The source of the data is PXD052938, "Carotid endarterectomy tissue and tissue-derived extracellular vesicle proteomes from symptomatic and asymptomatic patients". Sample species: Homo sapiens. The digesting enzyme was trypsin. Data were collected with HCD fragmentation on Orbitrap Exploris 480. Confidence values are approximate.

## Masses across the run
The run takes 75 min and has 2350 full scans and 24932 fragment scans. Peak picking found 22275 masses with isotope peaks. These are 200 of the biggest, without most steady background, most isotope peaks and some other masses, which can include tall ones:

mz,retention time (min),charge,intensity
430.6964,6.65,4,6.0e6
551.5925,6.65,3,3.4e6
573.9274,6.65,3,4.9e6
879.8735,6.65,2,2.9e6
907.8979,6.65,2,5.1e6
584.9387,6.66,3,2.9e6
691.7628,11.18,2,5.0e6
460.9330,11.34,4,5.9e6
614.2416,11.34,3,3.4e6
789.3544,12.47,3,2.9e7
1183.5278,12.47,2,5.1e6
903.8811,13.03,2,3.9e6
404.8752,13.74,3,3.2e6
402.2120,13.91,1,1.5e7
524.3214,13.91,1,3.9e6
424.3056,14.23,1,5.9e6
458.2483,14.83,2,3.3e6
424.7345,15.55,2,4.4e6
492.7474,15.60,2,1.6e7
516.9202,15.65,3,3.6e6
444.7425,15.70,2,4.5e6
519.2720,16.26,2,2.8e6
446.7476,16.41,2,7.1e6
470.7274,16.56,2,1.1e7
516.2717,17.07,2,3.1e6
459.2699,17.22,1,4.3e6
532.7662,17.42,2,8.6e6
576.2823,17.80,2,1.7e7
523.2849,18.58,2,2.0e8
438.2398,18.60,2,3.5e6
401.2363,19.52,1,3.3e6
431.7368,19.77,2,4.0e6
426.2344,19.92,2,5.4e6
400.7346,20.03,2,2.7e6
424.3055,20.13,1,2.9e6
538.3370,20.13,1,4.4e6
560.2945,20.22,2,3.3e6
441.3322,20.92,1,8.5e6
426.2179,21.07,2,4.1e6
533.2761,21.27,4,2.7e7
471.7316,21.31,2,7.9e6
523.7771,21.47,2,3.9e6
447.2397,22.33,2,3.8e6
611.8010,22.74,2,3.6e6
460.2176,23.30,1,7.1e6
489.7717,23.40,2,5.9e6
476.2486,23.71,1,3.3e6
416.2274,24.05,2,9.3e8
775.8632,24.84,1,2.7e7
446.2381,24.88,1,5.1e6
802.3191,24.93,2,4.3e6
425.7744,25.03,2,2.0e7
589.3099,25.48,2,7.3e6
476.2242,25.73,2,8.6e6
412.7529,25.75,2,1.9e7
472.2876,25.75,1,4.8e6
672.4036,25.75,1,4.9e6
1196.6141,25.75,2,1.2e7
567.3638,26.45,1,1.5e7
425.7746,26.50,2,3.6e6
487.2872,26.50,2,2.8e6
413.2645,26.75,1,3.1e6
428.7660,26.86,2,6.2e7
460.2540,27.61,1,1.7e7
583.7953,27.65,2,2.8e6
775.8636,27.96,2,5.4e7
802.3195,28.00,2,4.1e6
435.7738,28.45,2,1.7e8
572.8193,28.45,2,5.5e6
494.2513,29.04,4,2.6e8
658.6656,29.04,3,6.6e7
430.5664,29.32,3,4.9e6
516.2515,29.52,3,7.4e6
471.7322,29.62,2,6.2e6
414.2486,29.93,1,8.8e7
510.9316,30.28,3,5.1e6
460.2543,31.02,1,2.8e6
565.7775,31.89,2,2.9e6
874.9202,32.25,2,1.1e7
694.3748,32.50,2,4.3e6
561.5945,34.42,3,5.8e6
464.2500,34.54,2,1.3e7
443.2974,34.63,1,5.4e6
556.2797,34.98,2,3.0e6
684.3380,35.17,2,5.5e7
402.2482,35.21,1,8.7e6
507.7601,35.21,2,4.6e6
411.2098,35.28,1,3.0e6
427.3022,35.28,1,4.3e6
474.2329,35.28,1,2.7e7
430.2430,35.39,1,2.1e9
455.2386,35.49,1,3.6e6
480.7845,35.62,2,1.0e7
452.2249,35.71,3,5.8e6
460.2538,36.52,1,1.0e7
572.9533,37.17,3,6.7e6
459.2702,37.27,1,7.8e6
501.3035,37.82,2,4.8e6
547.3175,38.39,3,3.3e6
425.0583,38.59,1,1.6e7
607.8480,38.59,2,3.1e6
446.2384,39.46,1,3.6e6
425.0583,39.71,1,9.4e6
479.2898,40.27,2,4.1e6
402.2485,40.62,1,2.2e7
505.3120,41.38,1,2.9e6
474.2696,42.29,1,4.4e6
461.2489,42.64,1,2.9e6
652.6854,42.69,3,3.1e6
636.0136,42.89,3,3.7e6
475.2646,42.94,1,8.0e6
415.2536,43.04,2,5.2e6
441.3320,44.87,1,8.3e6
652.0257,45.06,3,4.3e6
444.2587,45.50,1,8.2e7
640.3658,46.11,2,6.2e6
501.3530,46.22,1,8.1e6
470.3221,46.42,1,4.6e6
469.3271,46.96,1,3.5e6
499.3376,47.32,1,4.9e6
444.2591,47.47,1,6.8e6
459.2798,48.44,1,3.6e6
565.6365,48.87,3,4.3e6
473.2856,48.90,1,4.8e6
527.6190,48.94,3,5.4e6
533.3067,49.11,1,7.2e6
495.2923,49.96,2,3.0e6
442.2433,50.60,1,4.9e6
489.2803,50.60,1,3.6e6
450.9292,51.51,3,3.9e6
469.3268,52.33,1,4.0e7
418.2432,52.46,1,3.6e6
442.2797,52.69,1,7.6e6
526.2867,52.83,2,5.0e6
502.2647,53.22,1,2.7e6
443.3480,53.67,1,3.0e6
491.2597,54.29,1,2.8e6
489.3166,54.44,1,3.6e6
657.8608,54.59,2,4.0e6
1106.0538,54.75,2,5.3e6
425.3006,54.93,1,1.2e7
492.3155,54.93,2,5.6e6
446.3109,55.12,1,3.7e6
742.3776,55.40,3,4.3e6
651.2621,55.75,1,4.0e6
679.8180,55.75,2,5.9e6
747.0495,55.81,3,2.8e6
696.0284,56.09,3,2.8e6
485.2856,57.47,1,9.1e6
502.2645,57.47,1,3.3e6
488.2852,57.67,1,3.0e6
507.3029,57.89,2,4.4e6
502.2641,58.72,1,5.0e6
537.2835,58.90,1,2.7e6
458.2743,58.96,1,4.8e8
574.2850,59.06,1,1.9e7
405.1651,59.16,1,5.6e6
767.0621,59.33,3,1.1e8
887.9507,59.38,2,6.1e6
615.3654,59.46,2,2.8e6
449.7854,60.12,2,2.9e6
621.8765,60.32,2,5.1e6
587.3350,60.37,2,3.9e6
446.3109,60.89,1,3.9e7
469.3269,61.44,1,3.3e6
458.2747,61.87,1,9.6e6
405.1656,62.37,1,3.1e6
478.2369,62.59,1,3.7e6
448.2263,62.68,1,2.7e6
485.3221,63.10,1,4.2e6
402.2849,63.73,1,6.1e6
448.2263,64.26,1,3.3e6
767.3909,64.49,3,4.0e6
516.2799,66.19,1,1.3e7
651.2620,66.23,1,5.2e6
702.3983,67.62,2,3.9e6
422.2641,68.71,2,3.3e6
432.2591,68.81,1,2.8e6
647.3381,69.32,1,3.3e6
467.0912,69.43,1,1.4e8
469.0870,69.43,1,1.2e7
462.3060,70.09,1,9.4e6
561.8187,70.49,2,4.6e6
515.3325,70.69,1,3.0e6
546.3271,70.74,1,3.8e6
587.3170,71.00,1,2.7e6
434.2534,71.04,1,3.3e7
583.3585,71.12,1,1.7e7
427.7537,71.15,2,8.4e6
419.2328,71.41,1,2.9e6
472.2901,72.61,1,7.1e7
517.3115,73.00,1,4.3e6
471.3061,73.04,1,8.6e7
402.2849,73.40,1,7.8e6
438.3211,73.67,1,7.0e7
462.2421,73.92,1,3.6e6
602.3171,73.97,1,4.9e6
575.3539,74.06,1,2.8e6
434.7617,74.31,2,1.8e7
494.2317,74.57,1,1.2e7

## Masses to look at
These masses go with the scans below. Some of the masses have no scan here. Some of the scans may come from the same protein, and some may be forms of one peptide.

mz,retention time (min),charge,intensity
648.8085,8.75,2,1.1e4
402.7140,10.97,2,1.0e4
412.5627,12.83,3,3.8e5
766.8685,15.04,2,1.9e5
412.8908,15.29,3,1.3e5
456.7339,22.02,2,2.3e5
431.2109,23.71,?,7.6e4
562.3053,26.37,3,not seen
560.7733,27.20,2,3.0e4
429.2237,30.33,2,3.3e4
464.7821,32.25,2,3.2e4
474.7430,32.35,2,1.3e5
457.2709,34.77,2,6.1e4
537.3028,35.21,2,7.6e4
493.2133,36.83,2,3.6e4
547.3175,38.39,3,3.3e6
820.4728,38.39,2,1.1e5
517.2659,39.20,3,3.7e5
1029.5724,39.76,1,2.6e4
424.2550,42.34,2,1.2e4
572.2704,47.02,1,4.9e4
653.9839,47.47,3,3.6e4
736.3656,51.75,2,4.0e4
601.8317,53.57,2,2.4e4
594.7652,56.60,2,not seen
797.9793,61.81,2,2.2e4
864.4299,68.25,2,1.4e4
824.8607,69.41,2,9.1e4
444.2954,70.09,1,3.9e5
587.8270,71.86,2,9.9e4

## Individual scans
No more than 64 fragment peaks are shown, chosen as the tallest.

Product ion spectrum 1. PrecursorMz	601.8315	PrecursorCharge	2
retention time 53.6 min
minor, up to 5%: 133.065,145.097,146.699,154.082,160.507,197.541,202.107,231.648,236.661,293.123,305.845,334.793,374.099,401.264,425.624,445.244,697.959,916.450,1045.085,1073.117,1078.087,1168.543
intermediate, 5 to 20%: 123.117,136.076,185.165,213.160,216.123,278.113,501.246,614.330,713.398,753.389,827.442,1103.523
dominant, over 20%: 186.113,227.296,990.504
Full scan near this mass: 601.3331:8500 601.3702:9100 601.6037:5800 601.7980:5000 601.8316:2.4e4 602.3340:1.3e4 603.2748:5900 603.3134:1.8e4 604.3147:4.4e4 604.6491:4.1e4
Peak annotations: y3 = 501.246, y4 = 614.330, y5 = 713.398, y6 = 827.442, y7 = 990.504, b2 = 213.160, a2 = 185.165, Y immonium = 136.076
Best hit: LVYNVLYYR, probability 99%
Protein: High affinity immunoglobulin gamma Fc receptor I (FCGR1A, P12314) (or a close relative)

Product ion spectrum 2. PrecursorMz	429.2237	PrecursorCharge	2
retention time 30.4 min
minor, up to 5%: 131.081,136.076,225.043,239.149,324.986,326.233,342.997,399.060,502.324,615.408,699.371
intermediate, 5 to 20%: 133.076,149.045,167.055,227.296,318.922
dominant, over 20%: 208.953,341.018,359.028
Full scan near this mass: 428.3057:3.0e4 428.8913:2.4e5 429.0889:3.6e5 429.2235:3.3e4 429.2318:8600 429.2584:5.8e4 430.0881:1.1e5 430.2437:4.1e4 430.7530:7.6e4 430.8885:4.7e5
Peak annotations: y5 = 699.371, a2 = 131.081, Y immonium = 136.076
Best hit: TGYFLEK, probability 55% / none of these, probability 45%
Protein: Titin (TTN, Q8WZ42), if the peptide is right

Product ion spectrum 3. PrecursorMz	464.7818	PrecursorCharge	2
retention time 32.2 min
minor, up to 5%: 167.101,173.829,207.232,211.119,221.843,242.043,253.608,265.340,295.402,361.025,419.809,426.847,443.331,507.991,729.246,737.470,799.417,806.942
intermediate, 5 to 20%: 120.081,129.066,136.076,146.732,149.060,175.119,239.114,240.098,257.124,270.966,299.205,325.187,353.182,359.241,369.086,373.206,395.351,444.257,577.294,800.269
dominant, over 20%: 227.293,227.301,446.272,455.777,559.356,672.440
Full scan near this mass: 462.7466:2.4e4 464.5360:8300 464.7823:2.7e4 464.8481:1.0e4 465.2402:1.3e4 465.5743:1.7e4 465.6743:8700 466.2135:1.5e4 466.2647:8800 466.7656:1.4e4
Peak annotations: y1 = 175.119, y3 = 359.241, y4 = 446.272, y5 = 559.356, y6 = 672.440, b2 = 257.124, b2-H2O = 239.114, b2-NH3 = 240.098, b3-NH3 = 353.182, precursor-H2O²⁺ = 455.777
Best hit: QQLLSAIR, probability 99%
Protein: Fibulin-7 (FBLN7, Q53RD9)

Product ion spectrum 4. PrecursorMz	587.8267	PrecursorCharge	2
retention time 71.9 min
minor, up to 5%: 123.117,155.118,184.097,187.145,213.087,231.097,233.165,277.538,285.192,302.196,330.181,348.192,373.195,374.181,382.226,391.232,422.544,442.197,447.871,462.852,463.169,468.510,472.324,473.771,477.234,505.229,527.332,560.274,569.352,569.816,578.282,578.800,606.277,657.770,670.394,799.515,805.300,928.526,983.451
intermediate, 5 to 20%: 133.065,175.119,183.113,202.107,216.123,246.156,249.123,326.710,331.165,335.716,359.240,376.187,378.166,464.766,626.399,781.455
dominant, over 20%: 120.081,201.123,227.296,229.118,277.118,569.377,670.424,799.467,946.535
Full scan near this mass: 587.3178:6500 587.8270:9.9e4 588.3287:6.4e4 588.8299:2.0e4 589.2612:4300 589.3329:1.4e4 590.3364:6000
Peak annotations: y1 = 175.119, y2 = 246.156, y3 = 359.240, y4 = 472.324, y5 = 569.377, y5²⁺ = 285.192, y6 = 670.424, y6²⁺ = 335.716, y7 = 799.467, y8 = 946.535, y8²⁺ = 473.771, b2 = 229.118, b3 = 376.187, b4 = 505.229, b5 = 606.277, y6-H2O²⁺ = 326.710, y7-H2O = 781.455, y7-H2O²⁺ = 391.232, y8-H2O = 928.526, y8-H2O²⁺ = 464.766, a2 = 201.123, a3 = 348.192, a4 = 477.234, a5 = 578.282, internal ET-H2O = 213.087, internal ET = 231.097, internal FE-CO = 249.123, internal FE = 277.118, internal FET = 378.166, F immonium = 120.081
Best hit: N(deam)LFETPILAR, probability 98%
Protein: Lactadherin (MFGE8, Q08431)

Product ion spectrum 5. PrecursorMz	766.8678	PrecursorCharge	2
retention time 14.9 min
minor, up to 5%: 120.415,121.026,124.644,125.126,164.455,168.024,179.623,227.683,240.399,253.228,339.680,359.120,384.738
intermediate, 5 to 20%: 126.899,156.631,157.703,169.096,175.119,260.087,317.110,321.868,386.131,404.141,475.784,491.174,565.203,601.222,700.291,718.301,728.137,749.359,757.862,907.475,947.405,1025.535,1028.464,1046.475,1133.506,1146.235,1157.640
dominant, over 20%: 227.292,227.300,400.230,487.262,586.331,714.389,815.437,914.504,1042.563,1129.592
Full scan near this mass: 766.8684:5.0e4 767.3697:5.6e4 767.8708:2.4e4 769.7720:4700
Peak annotations: y1 = 175.119, y3 = 400.230, y4 = 487.262, y5 = 586.331, y6 = 714.389, y7 = 815.437, y8 = 914.504, y9 = 1042.563, y10 = 1129.592, b4 = 317.110, b5 = 404.141, b6 = 491.174, b8 = 718.301, b10 = 947.405, b11 = 1046.475, b12 = 1133.506, y9-NH3 = 1025.535, b5-H2O = 386.131, b7-H2O = 601.222, b8-H2O = 700.291, b11-H2O = 1028.464, precursor-H2O²⁺ = 757.862, internal SGD = 260.087
Best hit: GSGDSSQVTQVSPQR, probability 99%
Protein: Integrin beta-3 (ITGB3, P05106)

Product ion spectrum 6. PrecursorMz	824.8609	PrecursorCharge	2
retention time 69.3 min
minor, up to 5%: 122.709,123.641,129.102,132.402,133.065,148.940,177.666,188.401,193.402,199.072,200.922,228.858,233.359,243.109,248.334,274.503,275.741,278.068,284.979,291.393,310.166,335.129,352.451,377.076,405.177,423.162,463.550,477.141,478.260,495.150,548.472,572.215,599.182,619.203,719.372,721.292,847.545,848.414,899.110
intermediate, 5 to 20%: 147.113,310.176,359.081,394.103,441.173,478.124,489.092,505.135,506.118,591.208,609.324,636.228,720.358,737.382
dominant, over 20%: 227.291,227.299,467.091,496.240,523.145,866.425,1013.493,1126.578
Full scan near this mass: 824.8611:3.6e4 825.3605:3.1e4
Peak annotations: y1 = 147.113, y2 = 310.176, y4 = 496.240, y5 = 609.324, y6 = 737.382, y7 = 866.425, y8 = 1013.493, y9 = 1126.578, b2 = 243.109, b3 = 394.103, b4 = 523.145, b5 = 636.228, y1-H2O = 129.102, y6-H2O = 719.372, y6-NH3 = 720.358, y7-H2O = 848.414, b3-NH3 = 377.076, b4-H2O = 505.135, b4-NH3 = 506.118, b5-NH3 = 619.203, a4 = 495.150, internal FEQ = 405.177
Best hit: QNC(triox)ELFEQLGEYK, probability 90%
Protein: Albumin (ALB, P02768)

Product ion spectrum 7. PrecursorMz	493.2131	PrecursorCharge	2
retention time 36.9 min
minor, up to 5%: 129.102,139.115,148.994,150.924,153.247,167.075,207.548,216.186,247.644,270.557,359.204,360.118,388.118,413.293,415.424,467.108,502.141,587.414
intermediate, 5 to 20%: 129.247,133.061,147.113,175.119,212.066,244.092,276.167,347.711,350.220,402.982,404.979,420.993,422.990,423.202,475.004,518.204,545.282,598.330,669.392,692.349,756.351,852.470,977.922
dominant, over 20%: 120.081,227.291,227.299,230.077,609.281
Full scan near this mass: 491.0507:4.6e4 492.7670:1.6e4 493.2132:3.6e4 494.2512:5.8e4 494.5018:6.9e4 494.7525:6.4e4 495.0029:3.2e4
Peak annotations: y1 = 175.119, y2 = 276.167, y3 = 423.202, y4 = 609.281, y5 = 756.351, b2 = 230.077, y3-CH4SO = 359.204, y4-CH4SO = 545.282, y5-CH4SO = 692.349, b2-H2O = 212.066, b3-NH3 = 360.118, F immonium = 120.081
Best hit: DNFWM(ox)TR, probability 99%
Protein: Actin-related protein 2 (ACTR2, P61160)

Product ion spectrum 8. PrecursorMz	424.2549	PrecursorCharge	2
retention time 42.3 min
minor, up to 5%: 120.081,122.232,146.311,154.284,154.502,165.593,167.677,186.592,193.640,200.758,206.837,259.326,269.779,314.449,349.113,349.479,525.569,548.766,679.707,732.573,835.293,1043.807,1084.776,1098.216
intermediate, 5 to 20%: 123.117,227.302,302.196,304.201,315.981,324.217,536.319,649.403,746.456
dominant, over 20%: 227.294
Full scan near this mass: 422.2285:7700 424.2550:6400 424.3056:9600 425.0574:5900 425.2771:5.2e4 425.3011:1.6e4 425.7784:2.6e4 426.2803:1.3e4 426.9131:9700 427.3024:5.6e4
Peak annotations: y4 = 536.319, y5 = 649.403, y6 = 746.456, F immonium = 120.081
Best hit: TPITLFR, probability 80% / none of these, probability 20%
Protein: Fibulin-7 (FBLN7, Q53RD9), if the peptide is right

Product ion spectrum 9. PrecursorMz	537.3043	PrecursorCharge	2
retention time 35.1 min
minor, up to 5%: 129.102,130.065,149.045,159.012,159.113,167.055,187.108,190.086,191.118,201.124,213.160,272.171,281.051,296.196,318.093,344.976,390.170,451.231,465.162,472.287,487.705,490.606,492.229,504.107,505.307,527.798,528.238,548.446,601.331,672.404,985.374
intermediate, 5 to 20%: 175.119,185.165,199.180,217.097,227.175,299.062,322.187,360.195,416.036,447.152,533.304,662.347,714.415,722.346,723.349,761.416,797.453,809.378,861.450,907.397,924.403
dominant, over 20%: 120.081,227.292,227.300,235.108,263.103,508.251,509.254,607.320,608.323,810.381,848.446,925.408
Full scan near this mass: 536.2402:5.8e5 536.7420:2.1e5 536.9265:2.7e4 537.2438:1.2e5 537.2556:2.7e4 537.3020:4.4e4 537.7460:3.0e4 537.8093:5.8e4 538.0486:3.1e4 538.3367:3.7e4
Peak annotations: y1 = 175.119, y2 = 272.171, y4 = 472.287, y5 = 601.331, y6 = 714.415, y7 = 861.450, b2 = 213.160, b3 = 360.195, y7-CH4SO = 797.453, b3-CH4SO = 296.196, a2 = 185.165, precursor-CH4SO²⁺ = 505.307
Best hit: LVM(ox)LETVPR, probability 85% / none of these, probability 15%
Protein: HLA class II histocompatibility antigen, DRB1 beta chain (HLA-DRB1, P01911) (or a close relative)

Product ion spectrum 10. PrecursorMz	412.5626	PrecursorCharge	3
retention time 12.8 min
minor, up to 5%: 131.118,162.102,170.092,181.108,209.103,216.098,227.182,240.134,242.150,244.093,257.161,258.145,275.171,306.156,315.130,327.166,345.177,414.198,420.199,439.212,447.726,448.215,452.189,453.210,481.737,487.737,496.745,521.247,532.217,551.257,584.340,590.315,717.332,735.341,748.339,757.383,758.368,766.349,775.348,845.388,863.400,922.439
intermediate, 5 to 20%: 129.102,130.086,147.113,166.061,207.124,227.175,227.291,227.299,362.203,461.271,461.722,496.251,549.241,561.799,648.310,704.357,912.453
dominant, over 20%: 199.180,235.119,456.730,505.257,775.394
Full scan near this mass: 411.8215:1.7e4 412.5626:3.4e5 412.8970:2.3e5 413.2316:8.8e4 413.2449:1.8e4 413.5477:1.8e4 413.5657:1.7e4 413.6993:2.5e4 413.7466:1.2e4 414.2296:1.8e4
Peak annotations: y1 = 147.113, y2 = 275.171, y3 = 362.203, y4 = 461.271, y5 = 590.315, y6 = 704.357, y7 = 775.394, y8 = 912.453, y8²⁺ = 456.730, y9²⁺ = 505.257, y10²⁺ = 561.799, b2 = 227.175, y1-H2O = 129.102, y1-NH3 = 130.086, y2-H2O = 257.161, y2-NH3 = 258.145, y3-NH3 = 345.177, y7-H2O = 757.383, y7-NH3 = 758.368, y8-H2O²⁺ = 447.726, y8-NH3²⁺ = 448.215, y9-H2O²⁺ = 496.251, y9-NH3²⁺ = 496.745, a2 = 199.180, internal HA-CO = 181.108, internal PH-CO = 207.124, internal HA = 209.103, internal SQ = 216.098, internal PH = 235.119, internal NE = 244.093, internal PHA = 306.156, internal ANE = 315.130, internal ANEV = 414.198, internal PHAN = 420.199, internal HANE = 452.189, internal PHANE = 549.241, internal PHANEV = 648.310
Best hit: LLPHANEVSQK, probability 99%
Protein: Apolipoprotein A-IV (APOA4, P06727)

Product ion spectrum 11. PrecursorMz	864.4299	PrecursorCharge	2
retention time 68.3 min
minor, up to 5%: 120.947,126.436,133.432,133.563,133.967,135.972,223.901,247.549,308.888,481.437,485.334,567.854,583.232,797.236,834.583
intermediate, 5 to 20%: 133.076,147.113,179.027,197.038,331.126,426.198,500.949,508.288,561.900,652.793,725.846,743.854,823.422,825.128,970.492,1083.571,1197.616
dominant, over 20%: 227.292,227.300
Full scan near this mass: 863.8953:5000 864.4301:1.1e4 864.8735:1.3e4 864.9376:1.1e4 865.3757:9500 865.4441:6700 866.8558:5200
Peak annotations: y1 = 147.113, y7 = 823.422, y8 = 970.492, y9 = 1083.571, y10 = 1197.616, b3 = 331.126, b4-H2O = 426.198
Best hit: ENSLSNLFTM(ox)TVEVK, probability 90%
Protein: Transmembrane protein 87A (TMEM87A, Q8NBN3)

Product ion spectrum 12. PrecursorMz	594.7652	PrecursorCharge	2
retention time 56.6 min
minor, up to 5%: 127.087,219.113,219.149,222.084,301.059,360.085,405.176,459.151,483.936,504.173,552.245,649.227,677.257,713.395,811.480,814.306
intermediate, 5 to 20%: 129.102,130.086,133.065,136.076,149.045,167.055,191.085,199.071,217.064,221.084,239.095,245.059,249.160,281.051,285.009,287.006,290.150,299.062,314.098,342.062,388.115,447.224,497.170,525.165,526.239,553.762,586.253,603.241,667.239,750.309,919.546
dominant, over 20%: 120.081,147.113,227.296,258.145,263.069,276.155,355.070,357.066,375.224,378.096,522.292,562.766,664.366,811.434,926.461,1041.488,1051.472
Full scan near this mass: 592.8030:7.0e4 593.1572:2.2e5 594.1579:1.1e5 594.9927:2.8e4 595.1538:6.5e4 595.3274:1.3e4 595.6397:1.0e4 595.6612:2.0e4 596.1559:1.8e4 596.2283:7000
Peak annotations: y1 = 147.113, y3 = 375.224, y4 = 522.292, b5 = 667.239, b6 = 814.306, y1-H2O = 129.102, y1-NH3 = 130.086, b5-H2O = 649.227, precursor-NH3²⁺ = 586.253, F immonium = 120.081, Y immonium = 136.076
Best hit: (ac)-MENYSFLDK, probability 90%
Protein: Isoform 2 of Malignant T-cell-amplified sequence 1 (MCTS1, Q9ULC4-2)

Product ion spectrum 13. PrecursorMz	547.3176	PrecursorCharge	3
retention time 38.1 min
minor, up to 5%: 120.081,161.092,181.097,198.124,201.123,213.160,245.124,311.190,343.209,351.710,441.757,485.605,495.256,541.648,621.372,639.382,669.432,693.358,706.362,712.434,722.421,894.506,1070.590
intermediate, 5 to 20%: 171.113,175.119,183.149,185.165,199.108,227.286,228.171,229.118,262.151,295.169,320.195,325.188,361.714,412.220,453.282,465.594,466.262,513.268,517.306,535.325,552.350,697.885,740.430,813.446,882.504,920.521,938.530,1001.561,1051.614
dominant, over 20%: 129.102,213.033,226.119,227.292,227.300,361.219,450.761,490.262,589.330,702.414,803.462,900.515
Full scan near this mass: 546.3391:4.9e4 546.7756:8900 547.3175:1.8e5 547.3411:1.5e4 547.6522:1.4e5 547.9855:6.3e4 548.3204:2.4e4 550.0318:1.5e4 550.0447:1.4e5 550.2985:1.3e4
Peak annotations: y1 = 175.119, y2 = 262.151, y3 = 361.219, y4 = 490.262, y5 = 589.330, y5²⁺ = 295.169, y6 = 702.414, y6²⁺ = 351.710, y7 = 803.462, y8 = 900.515, y8²⁺ = 450.761, y9 = 1001.561, b2 = 228.171, b4 = 453.282, b5 = 552.350, b6 = 639.382, b6²⁺ = 320.195, b7 = 740.430, b9 = 938.530, b10 = 1051.614, y2-NH3 = 245.124, y3-H2O = 343.209, y8-H2O = 882.504, y8-H2O²⁺ = 441.757, y10-H2O = 1070.590, y13-H2O²⁺ = 697.885, b5-NH3 = 535.325, b6-H2O = 621.372, b6-H2O²⁺ = 311.190, b7-H2O = 722.421, b7-H2O²⁺ = 361.714, b9-H2O = 920.521, b10-H2O²⁺ = 517.306, a7 = 712.434, internal TP-CO = 171.113, internal TP-H2O = 181.097, internal LV-CO = 185.165, internal PQ-CO = 198.124, internal TP = 199.108, internal VE-CO = 201.123, internal LV = 213.160, internal PQ = 226.119, internal VE = 229.118, internal VPQ = 325.188, internal PQVS = 412.220, internal PQVST = 513.268
Best hit: KVPQVSTPTLVEVSR, probability 99%
Protein: Albumin (ALB, P02768)

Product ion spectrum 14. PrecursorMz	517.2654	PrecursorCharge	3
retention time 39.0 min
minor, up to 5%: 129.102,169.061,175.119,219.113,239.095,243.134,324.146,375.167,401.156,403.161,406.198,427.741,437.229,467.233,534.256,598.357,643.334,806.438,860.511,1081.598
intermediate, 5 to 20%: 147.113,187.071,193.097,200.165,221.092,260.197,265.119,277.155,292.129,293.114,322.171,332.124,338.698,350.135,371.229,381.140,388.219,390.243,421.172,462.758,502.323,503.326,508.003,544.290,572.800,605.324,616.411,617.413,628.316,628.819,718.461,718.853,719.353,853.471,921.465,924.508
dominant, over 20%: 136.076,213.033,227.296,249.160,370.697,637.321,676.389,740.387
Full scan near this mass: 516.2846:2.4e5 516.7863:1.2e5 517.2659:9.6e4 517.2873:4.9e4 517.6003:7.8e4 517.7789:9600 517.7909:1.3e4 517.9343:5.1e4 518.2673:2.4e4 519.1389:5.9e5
Peak annotations: y1 = 175.119, y5 = 643.334, y5²⁺ = 322.171, y6 = 740.387, y6²⁺ = 370.697, y7 = 853.471, y8 = 924.508, y8²⁺ = 462.758, y9²⁺ = 544.290, y10²⁺ = 572.800, y11²⁺ = 637.321, y12²⁺ = 718.853, b2 = 277.155, b3 = 406.198, y6-CH4SO = 676.389, y6-CH4SO²⁺ = 338.698, y8-CH4SO = 860.511, y11-CH4SO²⁺ = 605.324, y11-H2O²⁺ = 628.316, a2 = 249.160, internal EG-H2O = 169.061, internal EG = 187.071, internal GY-CO = 193.097, internal GY = 221.092, internal YE-CO = 265.119, internal GYA = 292.129, internal YE = 293.114, internal YEG-H2O = 332.124, internal YEG = 350.135, internal EGYA = 421.172, Y immonium = 136.076, y11-H2O²⁺ 13C = 628.819
Best hit: IYEGYALPHAIM(ox)R, probability 98%
Protein: Actin, aortic smooth muscle (ACTA2, P62736) (or a close relative)

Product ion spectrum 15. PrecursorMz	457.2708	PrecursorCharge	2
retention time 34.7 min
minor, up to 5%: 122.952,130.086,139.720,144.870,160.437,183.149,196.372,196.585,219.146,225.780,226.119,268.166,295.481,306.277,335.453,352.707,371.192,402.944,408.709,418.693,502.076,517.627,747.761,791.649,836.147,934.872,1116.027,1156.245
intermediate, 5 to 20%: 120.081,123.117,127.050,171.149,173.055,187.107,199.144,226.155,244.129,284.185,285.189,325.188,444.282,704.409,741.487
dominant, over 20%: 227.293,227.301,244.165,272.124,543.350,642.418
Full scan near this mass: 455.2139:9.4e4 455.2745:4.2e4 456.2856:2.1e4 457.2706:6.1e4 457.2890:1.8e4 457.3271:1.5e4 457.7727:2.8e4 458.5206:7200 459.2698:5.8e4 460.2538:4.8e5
Peak annotations: y2 = 244.165, y4 = 444.282, y5 = 543.350, y6 = 642.418, y7 = 741.487, b2 = 173.055, b3 = 272.124, b4 = 371.192, y1-NH3 = 130.086, y2-H2O = 226.155, a3 = 244.129
Best hit: GDVVVSLPK, probability 99%
Protein: Neuroblast differentiation-associated protein AHNAK (AHNAK, Q09666)

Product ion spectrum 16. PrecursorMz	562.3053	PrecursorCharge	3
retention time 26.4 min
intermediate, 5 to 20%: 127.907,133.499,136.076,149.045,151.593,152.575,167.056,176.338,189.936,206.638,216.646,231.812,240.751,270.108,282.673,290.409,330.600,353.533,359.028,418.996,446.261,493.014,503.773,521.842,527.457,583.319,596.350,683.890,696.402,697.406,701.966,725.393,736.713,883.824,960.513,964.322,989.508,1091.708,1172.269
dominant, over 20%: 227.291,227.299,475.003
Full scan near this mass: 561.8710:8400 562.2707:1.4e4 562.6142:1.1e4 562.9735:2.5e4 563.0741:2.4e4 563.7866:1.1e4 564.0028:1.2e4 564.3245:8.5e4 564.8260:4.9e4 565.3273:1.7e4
Peak annotations: y4 = 446.261, y5 = 583.319, y6 = 696.402, y8 = 960.513, b6 = 596.350, b7 = 725.393, b9 = 989.508, Y immonium = 136.076
Best hit: RVSPVGETYIHEGLK, probability 90%
Protein: Anthrax toxin receptor 2 (ANTXR2, P58335)

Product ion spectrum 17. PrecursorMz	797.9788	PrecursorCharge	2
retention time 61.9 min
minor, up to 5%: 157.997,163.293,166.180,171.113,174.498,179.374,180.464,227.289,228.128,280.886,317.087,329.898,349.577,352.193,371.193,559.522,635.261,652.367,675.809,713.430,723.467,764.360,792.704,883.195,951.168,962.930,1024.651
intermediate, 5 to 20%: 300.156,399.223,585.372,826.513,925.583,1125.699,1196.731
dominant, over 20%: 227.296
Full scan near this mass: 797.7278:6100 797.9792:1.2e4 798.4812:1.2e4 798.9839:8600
Peak annotations: y5 = 585.372, y6 = 713.430, y7 = 826.513, y8 = 925.583, y9 = 1024.651, y10 = 1125.699, y11 = 1196.731, b2 = 171.113, b3 = 300.156, b4 = 399.223, b7-H2O = 652.367
Best hit: AVEVATVVIQPSVLR(me), probability 85% / none of these, probability 15%
Protein: Prostaglandin F2 receptor negative regulator (PTGFRN, Q9P2B2)

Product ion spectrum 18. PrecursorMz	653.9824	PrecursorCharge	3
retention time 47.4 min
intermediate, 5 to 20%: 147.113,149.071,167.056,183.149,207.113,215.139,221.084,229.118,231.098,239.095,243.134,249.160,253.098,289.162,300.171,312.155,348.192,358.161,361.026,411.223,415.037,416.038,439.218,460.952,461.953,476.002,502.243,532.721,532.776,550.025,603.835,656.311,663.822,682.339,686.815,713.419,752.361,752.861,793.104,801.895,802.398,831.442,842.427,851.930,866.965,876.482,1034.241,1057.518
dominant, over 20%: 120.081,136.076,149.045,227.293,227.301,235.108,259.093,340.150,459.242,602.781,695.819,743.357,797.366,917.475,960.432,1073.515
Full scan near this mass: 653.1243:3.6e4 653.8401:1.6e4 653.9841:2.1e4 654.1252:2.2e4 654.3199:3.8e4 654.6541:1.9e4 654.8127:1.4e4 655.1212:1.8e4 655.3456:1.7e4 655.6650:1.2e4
Peak annotations: y2 = 289.162, y6 = 743.357, y7 = 842.427, y9 = 1057.518, y10²⁺ = 602.781, y11²⁺ = 695.819, y12²⁺ = 752.361, y13²⁺ = 801.895, b2 = 259.093, b3 = 358.161, y11-CH4SO²⁺ = 663.822, y11-H2O²⁺ = 686.815, b3-H2O = 340.150, b4-H2O = 439.218, a2 = 231.098, Y immonium = 136.076, y12²⁺ 13C = 752.861, y13²⁺ 13C = 802.398
Best hit: EEVVLWM(ox)NTVGPYHNR, probability 99%
Protein: Transmembrane 9 superfamily member 3 (TM9SF3, Q9HD45)

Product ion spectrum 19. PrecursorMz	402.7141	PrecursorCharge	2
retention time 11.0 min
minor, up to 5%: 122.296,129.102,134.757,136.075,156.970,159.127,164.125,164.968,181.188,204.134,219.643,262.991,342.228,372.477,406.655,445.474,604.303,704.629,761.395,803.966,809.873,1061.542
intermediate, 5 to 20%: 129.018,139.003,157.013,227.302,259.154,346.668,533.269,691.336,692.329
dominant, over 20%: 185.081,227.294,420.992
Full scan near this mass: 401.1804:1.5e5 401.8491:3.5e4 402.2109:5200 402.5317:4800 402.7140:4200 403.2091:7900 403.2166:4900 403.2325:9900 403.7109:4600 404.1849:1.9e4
Peak annotations: y5 = 533.269, y6 = 604.303, y7 = 691.336
Best hit: LSAEASAR, probability 80% / none of these, probability 20%
Protein: Astacin-like metalloendopeptidase (ASTL, Q6HA08), if the peptide is right

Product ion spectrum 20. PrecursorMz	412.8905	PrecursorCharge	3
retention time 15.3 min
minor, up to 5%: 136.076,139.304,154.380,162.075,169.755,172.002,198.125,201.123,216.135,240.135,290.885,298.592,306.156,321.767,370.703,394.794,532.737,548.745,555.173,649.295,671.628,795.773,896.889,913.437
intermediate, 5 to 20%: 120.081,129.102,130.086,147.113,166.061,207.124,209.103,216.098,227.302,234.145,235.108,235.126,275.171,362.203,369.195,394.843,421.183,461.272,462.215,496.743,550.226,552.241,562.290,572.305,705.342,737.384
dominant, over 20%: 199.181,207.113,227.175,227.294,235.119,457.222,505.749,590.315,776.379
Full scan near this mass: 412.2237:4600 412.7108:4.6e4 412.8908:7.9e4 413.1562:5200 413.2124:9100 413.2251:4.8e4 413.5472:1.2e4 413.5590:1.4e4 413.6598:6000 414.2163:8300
Against scan 10, this peptide measures about 0.98 Da heavier. The peaks in common include that scan's b2, y1, y2, y3, y4 and y5. Shifted by that mass, divided by the ion's charge: scan 10's y6 to 705.342, y8 to 913.437, y8²⁺ to 457.222, y9²⁺ to 505.749, y10²⁺ to 562.290.
Peak annotations: y1 = 147.113, y2 = 275.171, y3 = 362.203, y4 = 461.272, y5 = 590.315, y6 = 705.342, y8 = 913.437, y8²⁺ = 457.222, y9²⁺ = 505.749, y10²⁺ = 562.290, b2 = 227.175, y1-H2O = 129.102, y1-NH3 = 130.086, y5-H2O = 572.305, y9-H2O²⁺ = 496.743, a2 = 199.181, internal PH-CO = 207.124, internal HA = 209.103, internal SQ = 216.098, internal PH = 235.119, internal PHA = 306.156, internal PHAN(deam) = 421.183, internal PHAN(deam)E = 550.226, internal PHAN(deam)EV = 649.295
Best hit: LLPHAN(deam)EVSQK, probability 99%
Protein: Apolipoprotein A-IV (APOA4, P06727)

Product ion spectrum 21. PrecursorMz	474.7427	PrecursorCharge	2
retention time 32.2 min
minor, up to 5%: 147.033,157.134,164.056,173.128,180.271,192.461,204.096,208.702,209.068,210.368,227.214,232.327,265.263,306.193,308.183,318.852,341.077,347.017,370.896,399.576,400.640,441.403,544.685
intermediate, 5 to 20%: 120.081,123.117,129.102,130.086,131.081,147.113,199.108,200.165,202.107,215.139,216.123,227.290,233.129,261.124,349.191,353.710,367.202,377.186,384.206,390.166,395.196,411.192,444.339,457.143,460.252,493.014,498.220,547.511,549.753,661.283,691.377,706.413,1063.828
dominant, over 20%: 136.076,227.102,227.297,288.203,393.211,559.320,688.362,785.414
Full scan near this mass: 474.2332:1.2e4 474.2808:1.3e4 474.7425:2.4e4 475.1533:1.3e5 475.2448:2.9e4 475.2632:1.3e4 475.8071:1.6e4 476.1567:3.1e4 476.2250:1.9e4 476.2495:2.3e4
Peak annotations: y2 = 288.203, y4 = 460.252, y5 = 559.320, y6 = 688.362, y7 = 785.414, y7²⁺ = 393.211, b2 = 261.124, b3 = 390.166, b6 = 661.283, y7-H2O²⁺ = 384.206, a2 = 233.129, internal PE-CO = 199.108, internal PE = 227.102, internal PEVGD = 498.220, Y immonium = 136.076
Best hit: YPEVGDLR, probability 99%
Protein: Transmembrane protein 43 (TMEM43, Q9BTV4)

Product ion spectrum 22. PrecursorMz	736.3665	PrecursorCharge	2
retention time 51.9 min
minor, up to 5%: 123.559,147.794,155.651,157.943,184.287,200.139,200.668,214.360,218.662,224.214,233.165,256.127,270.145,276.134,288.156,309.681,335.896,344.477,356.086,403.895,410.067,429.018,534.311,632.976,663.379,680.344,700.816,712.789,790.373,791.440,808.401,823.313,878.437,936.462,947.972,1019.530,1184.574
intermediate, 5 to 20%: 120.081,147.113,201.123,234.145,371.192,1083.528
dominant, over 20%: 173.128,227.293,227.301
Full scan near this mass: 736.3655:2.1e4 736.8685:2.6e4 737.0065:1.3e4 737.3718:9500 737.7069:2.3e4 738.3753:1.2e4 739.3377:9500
Peak annotations: y1 = 147.113, y2 = 234.145, y5 = 680.344, y6 = 808.401, y7 = 936.462, y8 = 1083.528, y9 = 1184.574, b2 = 201.123, b3 = 288.156, y8-CH4SO = 1019.530, b3-H2O = 270.145, b4-H2O = 371.192, a2 = 173.128, F immonium = 120.081
Best hit: SLSTFQQM(ox)WISK, probability 80% / SLSTFQQMW(ox)ISK, probability 15%
Protein: Actin, aortic smooth muscle (ACTA2, P62736) (or a close relative)

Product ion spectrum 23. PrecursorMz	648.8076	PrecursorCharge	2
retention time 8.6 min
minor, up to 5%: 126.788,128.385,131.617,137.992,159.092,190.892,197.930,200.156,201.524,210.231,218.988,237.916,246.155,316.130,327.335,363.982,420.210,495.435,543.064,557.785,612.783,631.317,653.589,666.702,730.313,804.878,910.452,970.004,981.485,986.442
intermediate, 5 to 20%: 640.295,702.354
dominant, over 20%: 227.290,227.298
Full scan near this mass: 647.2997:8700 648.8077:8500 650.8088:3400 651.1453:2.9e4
Peak annotations: y5 = 631.317, y6 = 702.354, y7²⁺ = 420.210, y8 = 910.452, y9 = 981.485, b2 = 316.130, precursor-NH3²⁺ = 640.295, W immonium = 159.092
Best hit: WEAAHAAEQQR, probability 99%
Protein: a variant or close relative of HLA class I histocompatibility antigen, A alpha chain (HLA-A, P04439)

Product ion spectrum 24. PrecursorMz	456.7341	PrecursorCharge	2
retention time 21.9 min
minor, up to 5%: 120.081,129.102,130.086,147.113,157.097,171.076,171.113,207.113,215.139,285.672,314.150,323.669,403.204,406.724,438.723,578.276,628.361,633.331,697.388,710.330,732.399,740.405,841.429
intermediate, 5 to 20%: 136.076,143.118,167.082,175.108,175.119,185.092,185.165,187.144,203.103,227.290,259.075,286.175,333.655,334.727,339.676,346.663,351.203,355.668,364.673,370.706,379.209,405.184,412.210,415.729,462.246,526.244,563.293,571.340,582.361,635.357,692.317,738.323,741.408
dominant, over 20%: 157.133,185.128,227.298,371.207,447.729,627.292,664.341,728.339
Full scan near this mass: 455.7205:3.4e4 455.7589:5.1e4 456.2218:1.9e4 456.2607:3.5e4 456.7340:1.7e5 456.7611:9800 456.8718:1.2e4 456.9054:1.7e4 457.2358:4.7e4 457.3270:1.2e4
Peak annotations: y1 = 175.119, y3 = 379.209, y4 = 526.244, y5 = 627.292, y5²⁺ = 314.150, y6 = 728.339, y6²⁺ = 364.673, y7 = 841.429, b2 = 185.128, b3 = 286.175, y4-CH4SO = 462.246, y5-CH4SO = 563.293, y6-CH4SO = 664.341, y6-H2O = 710.330, y6-H2O²⁺ = 355.668, y7-H2O²⁺ = 412.210, a2 = 157.133, precursor-H2O²⁺ = 447.729, internal TT-CO = 175.108, internal TT-H2O = 185.092, internal LT-CO = 187.144, internal TT = 203.103, internal LT = 215.139, F immonium = 120.081
Best hit: ALTTM(ox)GFR, probability 99%
Protein: Sorcin (SRI, P30626)

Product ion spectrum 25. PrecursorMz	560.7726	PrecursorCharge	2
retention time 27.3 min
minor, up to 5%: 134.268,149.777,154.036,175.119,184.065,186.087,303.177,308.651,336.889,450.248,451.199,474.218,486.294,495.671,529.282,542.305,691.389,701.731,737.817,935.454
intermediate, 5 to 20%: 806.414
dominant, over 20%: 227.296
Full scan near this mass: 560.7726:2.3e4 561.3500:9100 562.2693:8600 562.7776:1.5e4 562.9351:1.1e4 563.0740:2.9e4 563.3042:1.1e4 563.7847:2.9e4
Peak annotations: y1 = 175.119, y2 = 303.177, y3 = 450.248, y5 = 691.389, y6 = 806.414, y7 = 935.454, b2 = 186.087
Best hit: ANEDQLFQR, probability 99%
Protein: Calcium homeostasis modulator protein 2 (CALHM2, Q9HA72)

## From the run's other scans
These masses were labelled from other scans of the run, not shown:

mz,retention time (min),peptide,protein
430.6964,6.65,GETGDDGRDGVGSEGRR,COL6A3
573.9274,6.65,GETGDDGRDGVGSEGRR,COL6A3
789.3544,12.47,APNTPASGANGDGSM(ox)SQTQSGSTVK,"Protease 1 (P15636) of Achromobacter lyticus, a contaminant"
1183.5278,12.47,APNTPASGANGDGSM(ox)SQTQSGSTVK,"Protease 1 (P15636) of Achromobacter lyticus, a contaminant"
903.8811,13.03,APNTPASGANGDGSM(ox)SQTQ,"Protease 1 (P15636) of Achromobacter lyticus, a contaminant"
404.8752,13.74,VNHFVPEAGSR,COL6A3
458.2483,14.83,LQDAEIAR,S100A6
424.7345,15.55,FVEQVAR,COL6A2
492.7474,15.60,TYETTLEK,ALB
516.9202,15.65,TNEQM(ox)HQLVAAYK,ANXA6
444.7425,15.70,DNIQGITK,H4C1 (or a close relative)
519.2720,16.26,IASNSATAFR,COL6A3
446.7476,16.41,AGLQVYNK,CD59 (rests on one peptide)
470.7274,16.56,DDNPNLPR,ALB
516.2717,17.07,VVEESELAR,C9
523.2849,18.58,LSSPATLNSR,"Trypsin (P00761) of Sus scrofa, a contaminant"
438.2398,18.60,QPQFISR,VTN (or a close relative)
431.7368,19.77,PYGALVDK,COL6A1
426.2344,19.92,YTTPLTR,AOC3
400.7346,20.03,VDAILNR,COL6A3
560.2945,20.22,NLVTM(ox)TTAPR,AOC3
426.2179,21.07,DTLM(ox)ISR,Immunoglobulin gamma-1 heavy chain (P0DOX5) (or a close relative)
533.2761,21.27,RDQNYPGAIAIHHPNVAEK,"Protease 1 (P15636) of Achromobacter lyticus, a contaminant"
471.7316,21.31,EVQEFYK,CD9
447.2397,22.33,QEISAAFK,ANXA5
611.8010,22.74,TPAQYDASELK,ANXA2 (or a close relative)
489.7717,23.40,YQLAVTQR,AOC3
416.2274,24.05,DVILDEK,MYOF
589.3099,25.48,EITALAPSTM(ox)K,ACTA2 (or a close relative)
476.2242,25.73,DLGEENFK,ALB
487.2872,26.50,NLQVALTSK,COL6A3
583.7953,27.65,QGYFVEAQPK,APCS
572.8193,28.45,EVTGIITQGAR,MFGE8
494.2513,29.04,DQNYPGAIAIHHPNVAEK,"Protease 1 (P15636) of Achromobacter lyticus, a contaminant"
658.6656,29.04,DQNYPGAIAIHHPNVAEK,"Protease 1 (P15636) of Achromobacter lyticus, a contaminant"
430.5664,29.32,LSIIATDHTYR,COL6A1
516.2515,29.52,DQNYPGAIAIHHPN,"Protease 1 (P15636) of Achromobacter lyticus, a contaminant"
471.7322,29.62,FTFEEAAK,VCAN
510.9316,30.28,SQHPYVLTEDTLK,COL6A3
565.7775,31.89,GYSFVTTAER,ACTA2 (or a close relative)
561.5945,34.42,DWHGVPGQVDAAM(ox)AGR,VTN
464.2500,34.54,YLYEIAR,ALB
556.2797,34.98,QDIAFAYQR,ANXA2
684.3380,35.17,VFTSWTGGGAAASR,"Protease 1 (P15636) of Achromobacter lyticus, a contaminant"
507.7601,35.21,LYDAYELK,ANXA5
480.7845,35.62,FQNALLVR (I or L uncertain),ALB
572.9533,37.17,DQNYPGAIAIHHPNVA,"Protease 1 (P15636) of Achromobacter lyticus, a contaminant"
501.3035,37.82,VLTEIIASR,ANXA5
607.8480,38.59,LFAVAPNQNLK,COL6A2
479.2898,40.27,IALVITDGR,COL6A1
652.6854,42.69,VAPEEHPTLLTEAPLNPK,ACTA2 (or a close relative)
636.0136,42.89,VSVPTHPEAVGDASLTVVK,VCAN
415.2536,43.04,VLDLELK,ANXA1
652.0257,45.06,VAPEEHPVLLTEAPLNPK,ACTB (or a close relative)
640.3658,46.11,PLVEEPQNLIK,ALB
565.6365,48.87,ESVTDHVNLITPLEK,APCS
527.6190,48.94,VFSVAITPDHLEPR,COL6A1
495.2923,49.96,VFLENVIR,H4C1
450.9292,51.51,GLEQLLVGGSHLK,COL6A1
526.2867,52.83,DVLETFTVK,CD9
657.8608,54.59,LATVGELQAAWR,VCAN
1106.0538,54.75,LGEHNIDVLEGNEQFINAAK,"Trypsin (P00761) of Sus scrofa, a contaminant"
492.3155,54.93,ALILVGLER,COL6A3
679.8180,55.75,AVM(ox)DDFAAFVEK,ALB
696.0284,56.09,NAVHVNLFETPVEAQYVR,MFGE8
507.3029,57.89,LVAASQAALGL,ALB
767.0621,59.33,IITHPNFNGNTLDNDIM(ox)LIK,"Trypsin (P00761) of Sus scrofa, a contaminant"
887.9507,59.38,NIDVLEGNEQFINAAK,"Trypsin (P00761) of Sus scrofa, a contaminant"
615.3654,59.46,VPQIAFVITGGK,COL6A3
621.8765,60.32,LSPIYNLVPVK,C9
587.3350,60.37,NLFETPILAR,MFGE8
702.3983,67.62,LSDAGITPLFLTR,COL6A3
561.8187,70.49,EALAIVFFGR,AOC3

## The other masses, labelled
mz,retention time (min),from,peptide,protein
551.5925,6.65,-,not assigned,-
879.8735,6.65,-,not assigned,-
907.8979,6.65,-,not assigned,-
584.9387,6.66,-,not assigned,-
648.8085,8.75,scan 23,WEAAHAAEQQR,a variant or close relative of HLA-A
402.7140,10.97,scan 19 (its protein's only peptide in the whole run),LSAEASAR (uncertain),"ASTL, if the peptide is right (rests on one peptide)"
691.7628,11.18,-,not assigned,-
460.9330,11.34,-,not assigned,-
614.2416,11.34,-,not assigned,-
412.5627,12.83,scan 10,LLPHANEVSQK,APOA4
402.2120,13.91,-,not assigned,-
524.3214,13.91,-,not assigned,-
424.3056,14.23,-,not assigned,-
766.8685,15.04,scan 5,GSGDSSQVTQVSPQR,ITGB3
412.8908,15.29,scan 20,LLPHAN(deam)EVSQK,APOA4
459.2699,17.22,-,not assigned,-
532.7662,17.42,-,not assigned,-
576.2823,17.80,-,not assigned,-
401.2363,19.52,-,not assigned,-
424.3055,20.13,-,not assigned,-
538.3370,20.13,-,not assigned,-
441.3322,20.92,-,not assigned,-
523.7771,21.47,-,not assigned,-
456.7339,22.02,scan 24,ALTTM(ox)GFR,SRI
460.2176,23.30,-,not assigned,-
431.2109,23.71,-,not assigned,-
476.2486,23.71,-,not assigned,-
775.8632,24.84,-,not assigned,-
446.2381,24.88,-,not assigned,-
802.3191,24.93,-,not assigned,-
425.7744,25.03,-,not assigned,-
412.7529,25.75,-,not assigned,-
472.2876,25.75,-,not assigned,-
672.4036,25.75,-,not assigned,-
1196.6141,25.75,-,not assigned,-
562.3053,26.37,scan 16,RVSPVGETYIHEGLK,ANTXR2
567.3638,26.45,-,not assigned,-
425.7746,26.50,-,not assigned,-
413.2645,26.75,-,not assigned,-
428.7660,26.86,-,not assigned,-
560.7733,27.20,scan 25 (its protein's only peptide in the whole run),ANEDQLFQR,CALHM2 (rests on one peptide)
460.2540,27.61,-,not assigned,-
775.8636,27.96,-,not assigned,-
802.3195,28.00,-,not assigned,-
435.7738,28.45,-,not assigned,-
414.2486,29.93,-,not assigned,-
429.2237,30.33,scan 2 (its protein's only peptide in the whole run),TGYFLEK (uncertain),"TTN, if the peptide is right (rests on one peptide)"
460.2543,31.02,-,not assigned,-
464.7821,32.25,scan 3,QQLLSAIR,FBLN7
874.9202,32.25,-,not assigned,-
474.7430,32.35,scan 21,YPEVGDLR,TMEM43
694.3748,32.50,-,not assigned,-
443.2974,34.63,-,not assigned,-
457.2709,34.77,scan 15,GDVVVSLPK,AHNAK
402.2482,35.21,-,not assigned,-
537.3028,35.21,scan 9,LVM(ox)LETVPR,HLA-DRB1 (or a close relative)
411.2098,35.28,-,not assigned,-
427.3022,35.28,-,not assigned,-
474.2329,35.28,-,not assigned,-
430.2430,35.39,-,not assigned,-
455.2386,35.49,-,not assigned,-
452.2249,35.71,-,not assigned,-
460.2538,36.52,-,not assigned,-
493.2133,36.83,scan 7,DNFWM(ox)TR,ACTR2
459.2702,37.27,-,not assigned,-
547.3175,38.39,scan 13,KVPQVSTPTLVEVSR,ALB
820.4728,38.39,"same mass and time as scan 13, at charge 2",KVPQVSTPTLVEVSR,ALB
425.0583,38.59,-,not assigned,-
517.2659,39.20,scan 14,IYEGYALPHAIM(ox)R,ACTA2 (or a close relative)
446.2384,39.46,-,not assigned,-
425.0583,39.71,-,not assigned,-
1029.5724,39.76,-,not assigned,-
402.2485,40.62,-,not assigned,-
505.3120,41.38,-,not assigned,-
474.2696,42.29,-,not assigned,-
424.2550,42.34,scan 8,TPITLFR (uncertain),"FBLN7, if the peptide is right"
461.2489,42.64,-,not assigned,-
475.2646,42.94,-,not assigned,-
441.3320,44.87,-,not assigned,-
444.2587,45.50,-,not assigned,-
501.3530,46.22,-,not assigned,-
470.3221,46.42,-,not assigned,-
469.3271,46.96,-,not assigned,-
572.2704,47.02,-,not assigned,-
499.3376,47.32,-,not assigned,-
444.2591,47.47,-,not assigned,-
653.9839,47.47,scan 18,EEVVLWM(ox)NTVGPYHNR,TM9SF3
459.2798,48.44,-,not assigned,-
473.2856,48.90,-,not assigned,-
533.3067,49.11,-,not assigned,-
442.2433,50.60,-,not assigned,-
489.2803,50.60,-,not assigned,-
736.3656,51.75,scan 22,SLSTFQQM(ox)WISK (site uncertain),ACTA2 (or a close relative)
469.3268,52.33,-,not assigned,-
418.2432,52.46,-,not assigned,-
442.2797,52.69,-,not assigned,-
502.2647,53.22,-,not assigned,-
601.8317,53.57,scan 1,LVYNVLYYR,FCGR1A (or a close relative)
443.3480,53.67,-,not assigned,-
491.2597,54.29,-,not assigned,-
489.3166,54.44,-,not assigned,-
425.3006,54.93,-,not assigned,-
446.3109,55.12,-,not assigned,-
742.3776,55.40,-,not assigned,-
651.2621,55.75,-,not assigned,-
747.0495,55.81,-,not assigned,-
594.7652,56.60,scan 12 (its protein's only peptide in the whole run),(ac)-MENYSFLDK,MCTS1 (rests on one peptide)
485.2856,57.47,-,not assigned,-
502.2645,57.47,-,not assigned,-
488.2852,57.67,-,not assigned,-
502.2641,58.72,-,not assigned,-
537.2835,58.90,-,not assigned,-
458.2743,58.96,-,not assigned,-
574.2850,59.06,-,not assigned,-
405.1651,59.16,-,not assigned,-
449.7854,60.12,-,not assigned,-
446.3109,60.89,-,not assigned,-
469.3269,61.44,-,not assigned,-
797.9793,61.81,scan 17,AVEVATVVIQPSVLR(me),PTGFRN
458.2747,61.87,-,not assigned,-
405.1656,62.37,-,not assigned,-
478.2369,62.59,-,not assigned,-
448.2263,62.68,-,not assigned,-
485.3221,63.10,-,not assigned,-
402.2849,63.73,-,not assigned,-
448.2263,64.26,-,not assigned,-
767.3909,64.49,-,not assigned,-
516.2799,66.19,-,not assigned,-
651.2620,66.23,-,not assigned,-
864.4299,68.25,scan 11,ENSLSNLFTM(ox)TVEVK,TMEM87A
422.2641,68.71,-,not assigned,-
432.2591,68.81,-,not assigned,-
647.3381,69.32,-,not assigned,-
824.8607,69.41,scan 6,QNC(triox)ELFEQLGEYK,ALB
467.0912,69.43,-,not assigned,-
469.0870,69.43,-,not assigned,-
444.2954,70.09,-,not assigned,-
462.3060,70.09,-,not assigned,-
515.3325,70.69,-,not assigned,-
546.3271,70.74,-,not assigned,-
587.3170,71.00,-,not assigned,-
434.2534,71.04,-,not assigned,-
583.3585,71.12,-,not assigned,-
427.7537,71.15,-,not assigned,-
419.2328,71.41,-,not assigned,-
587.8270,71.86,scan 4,N(deam)LFETPILAR,MFGE8
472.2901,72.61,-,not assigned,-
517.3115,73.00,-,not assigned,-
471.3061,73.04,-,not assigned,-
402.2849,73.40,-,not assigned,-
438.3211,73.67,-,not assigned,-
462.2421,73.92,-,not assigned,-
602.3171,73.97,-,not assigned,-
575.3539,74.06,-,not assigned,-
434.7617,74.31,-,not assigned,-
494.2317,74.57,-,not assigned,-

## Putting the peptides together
- Scans 6 and 13: 2 peptides of Albumin (ALB, P02768). These scans cover residues 414-426 and 438-452 of its 609 residues.
- Scans 14 and 22: 2 peptides of Actin, aortic smooth muscle (ACTA2, P62736). These scans cover residues 167-179 and 350-361 of its 377 residues. Each could also come from a close relative.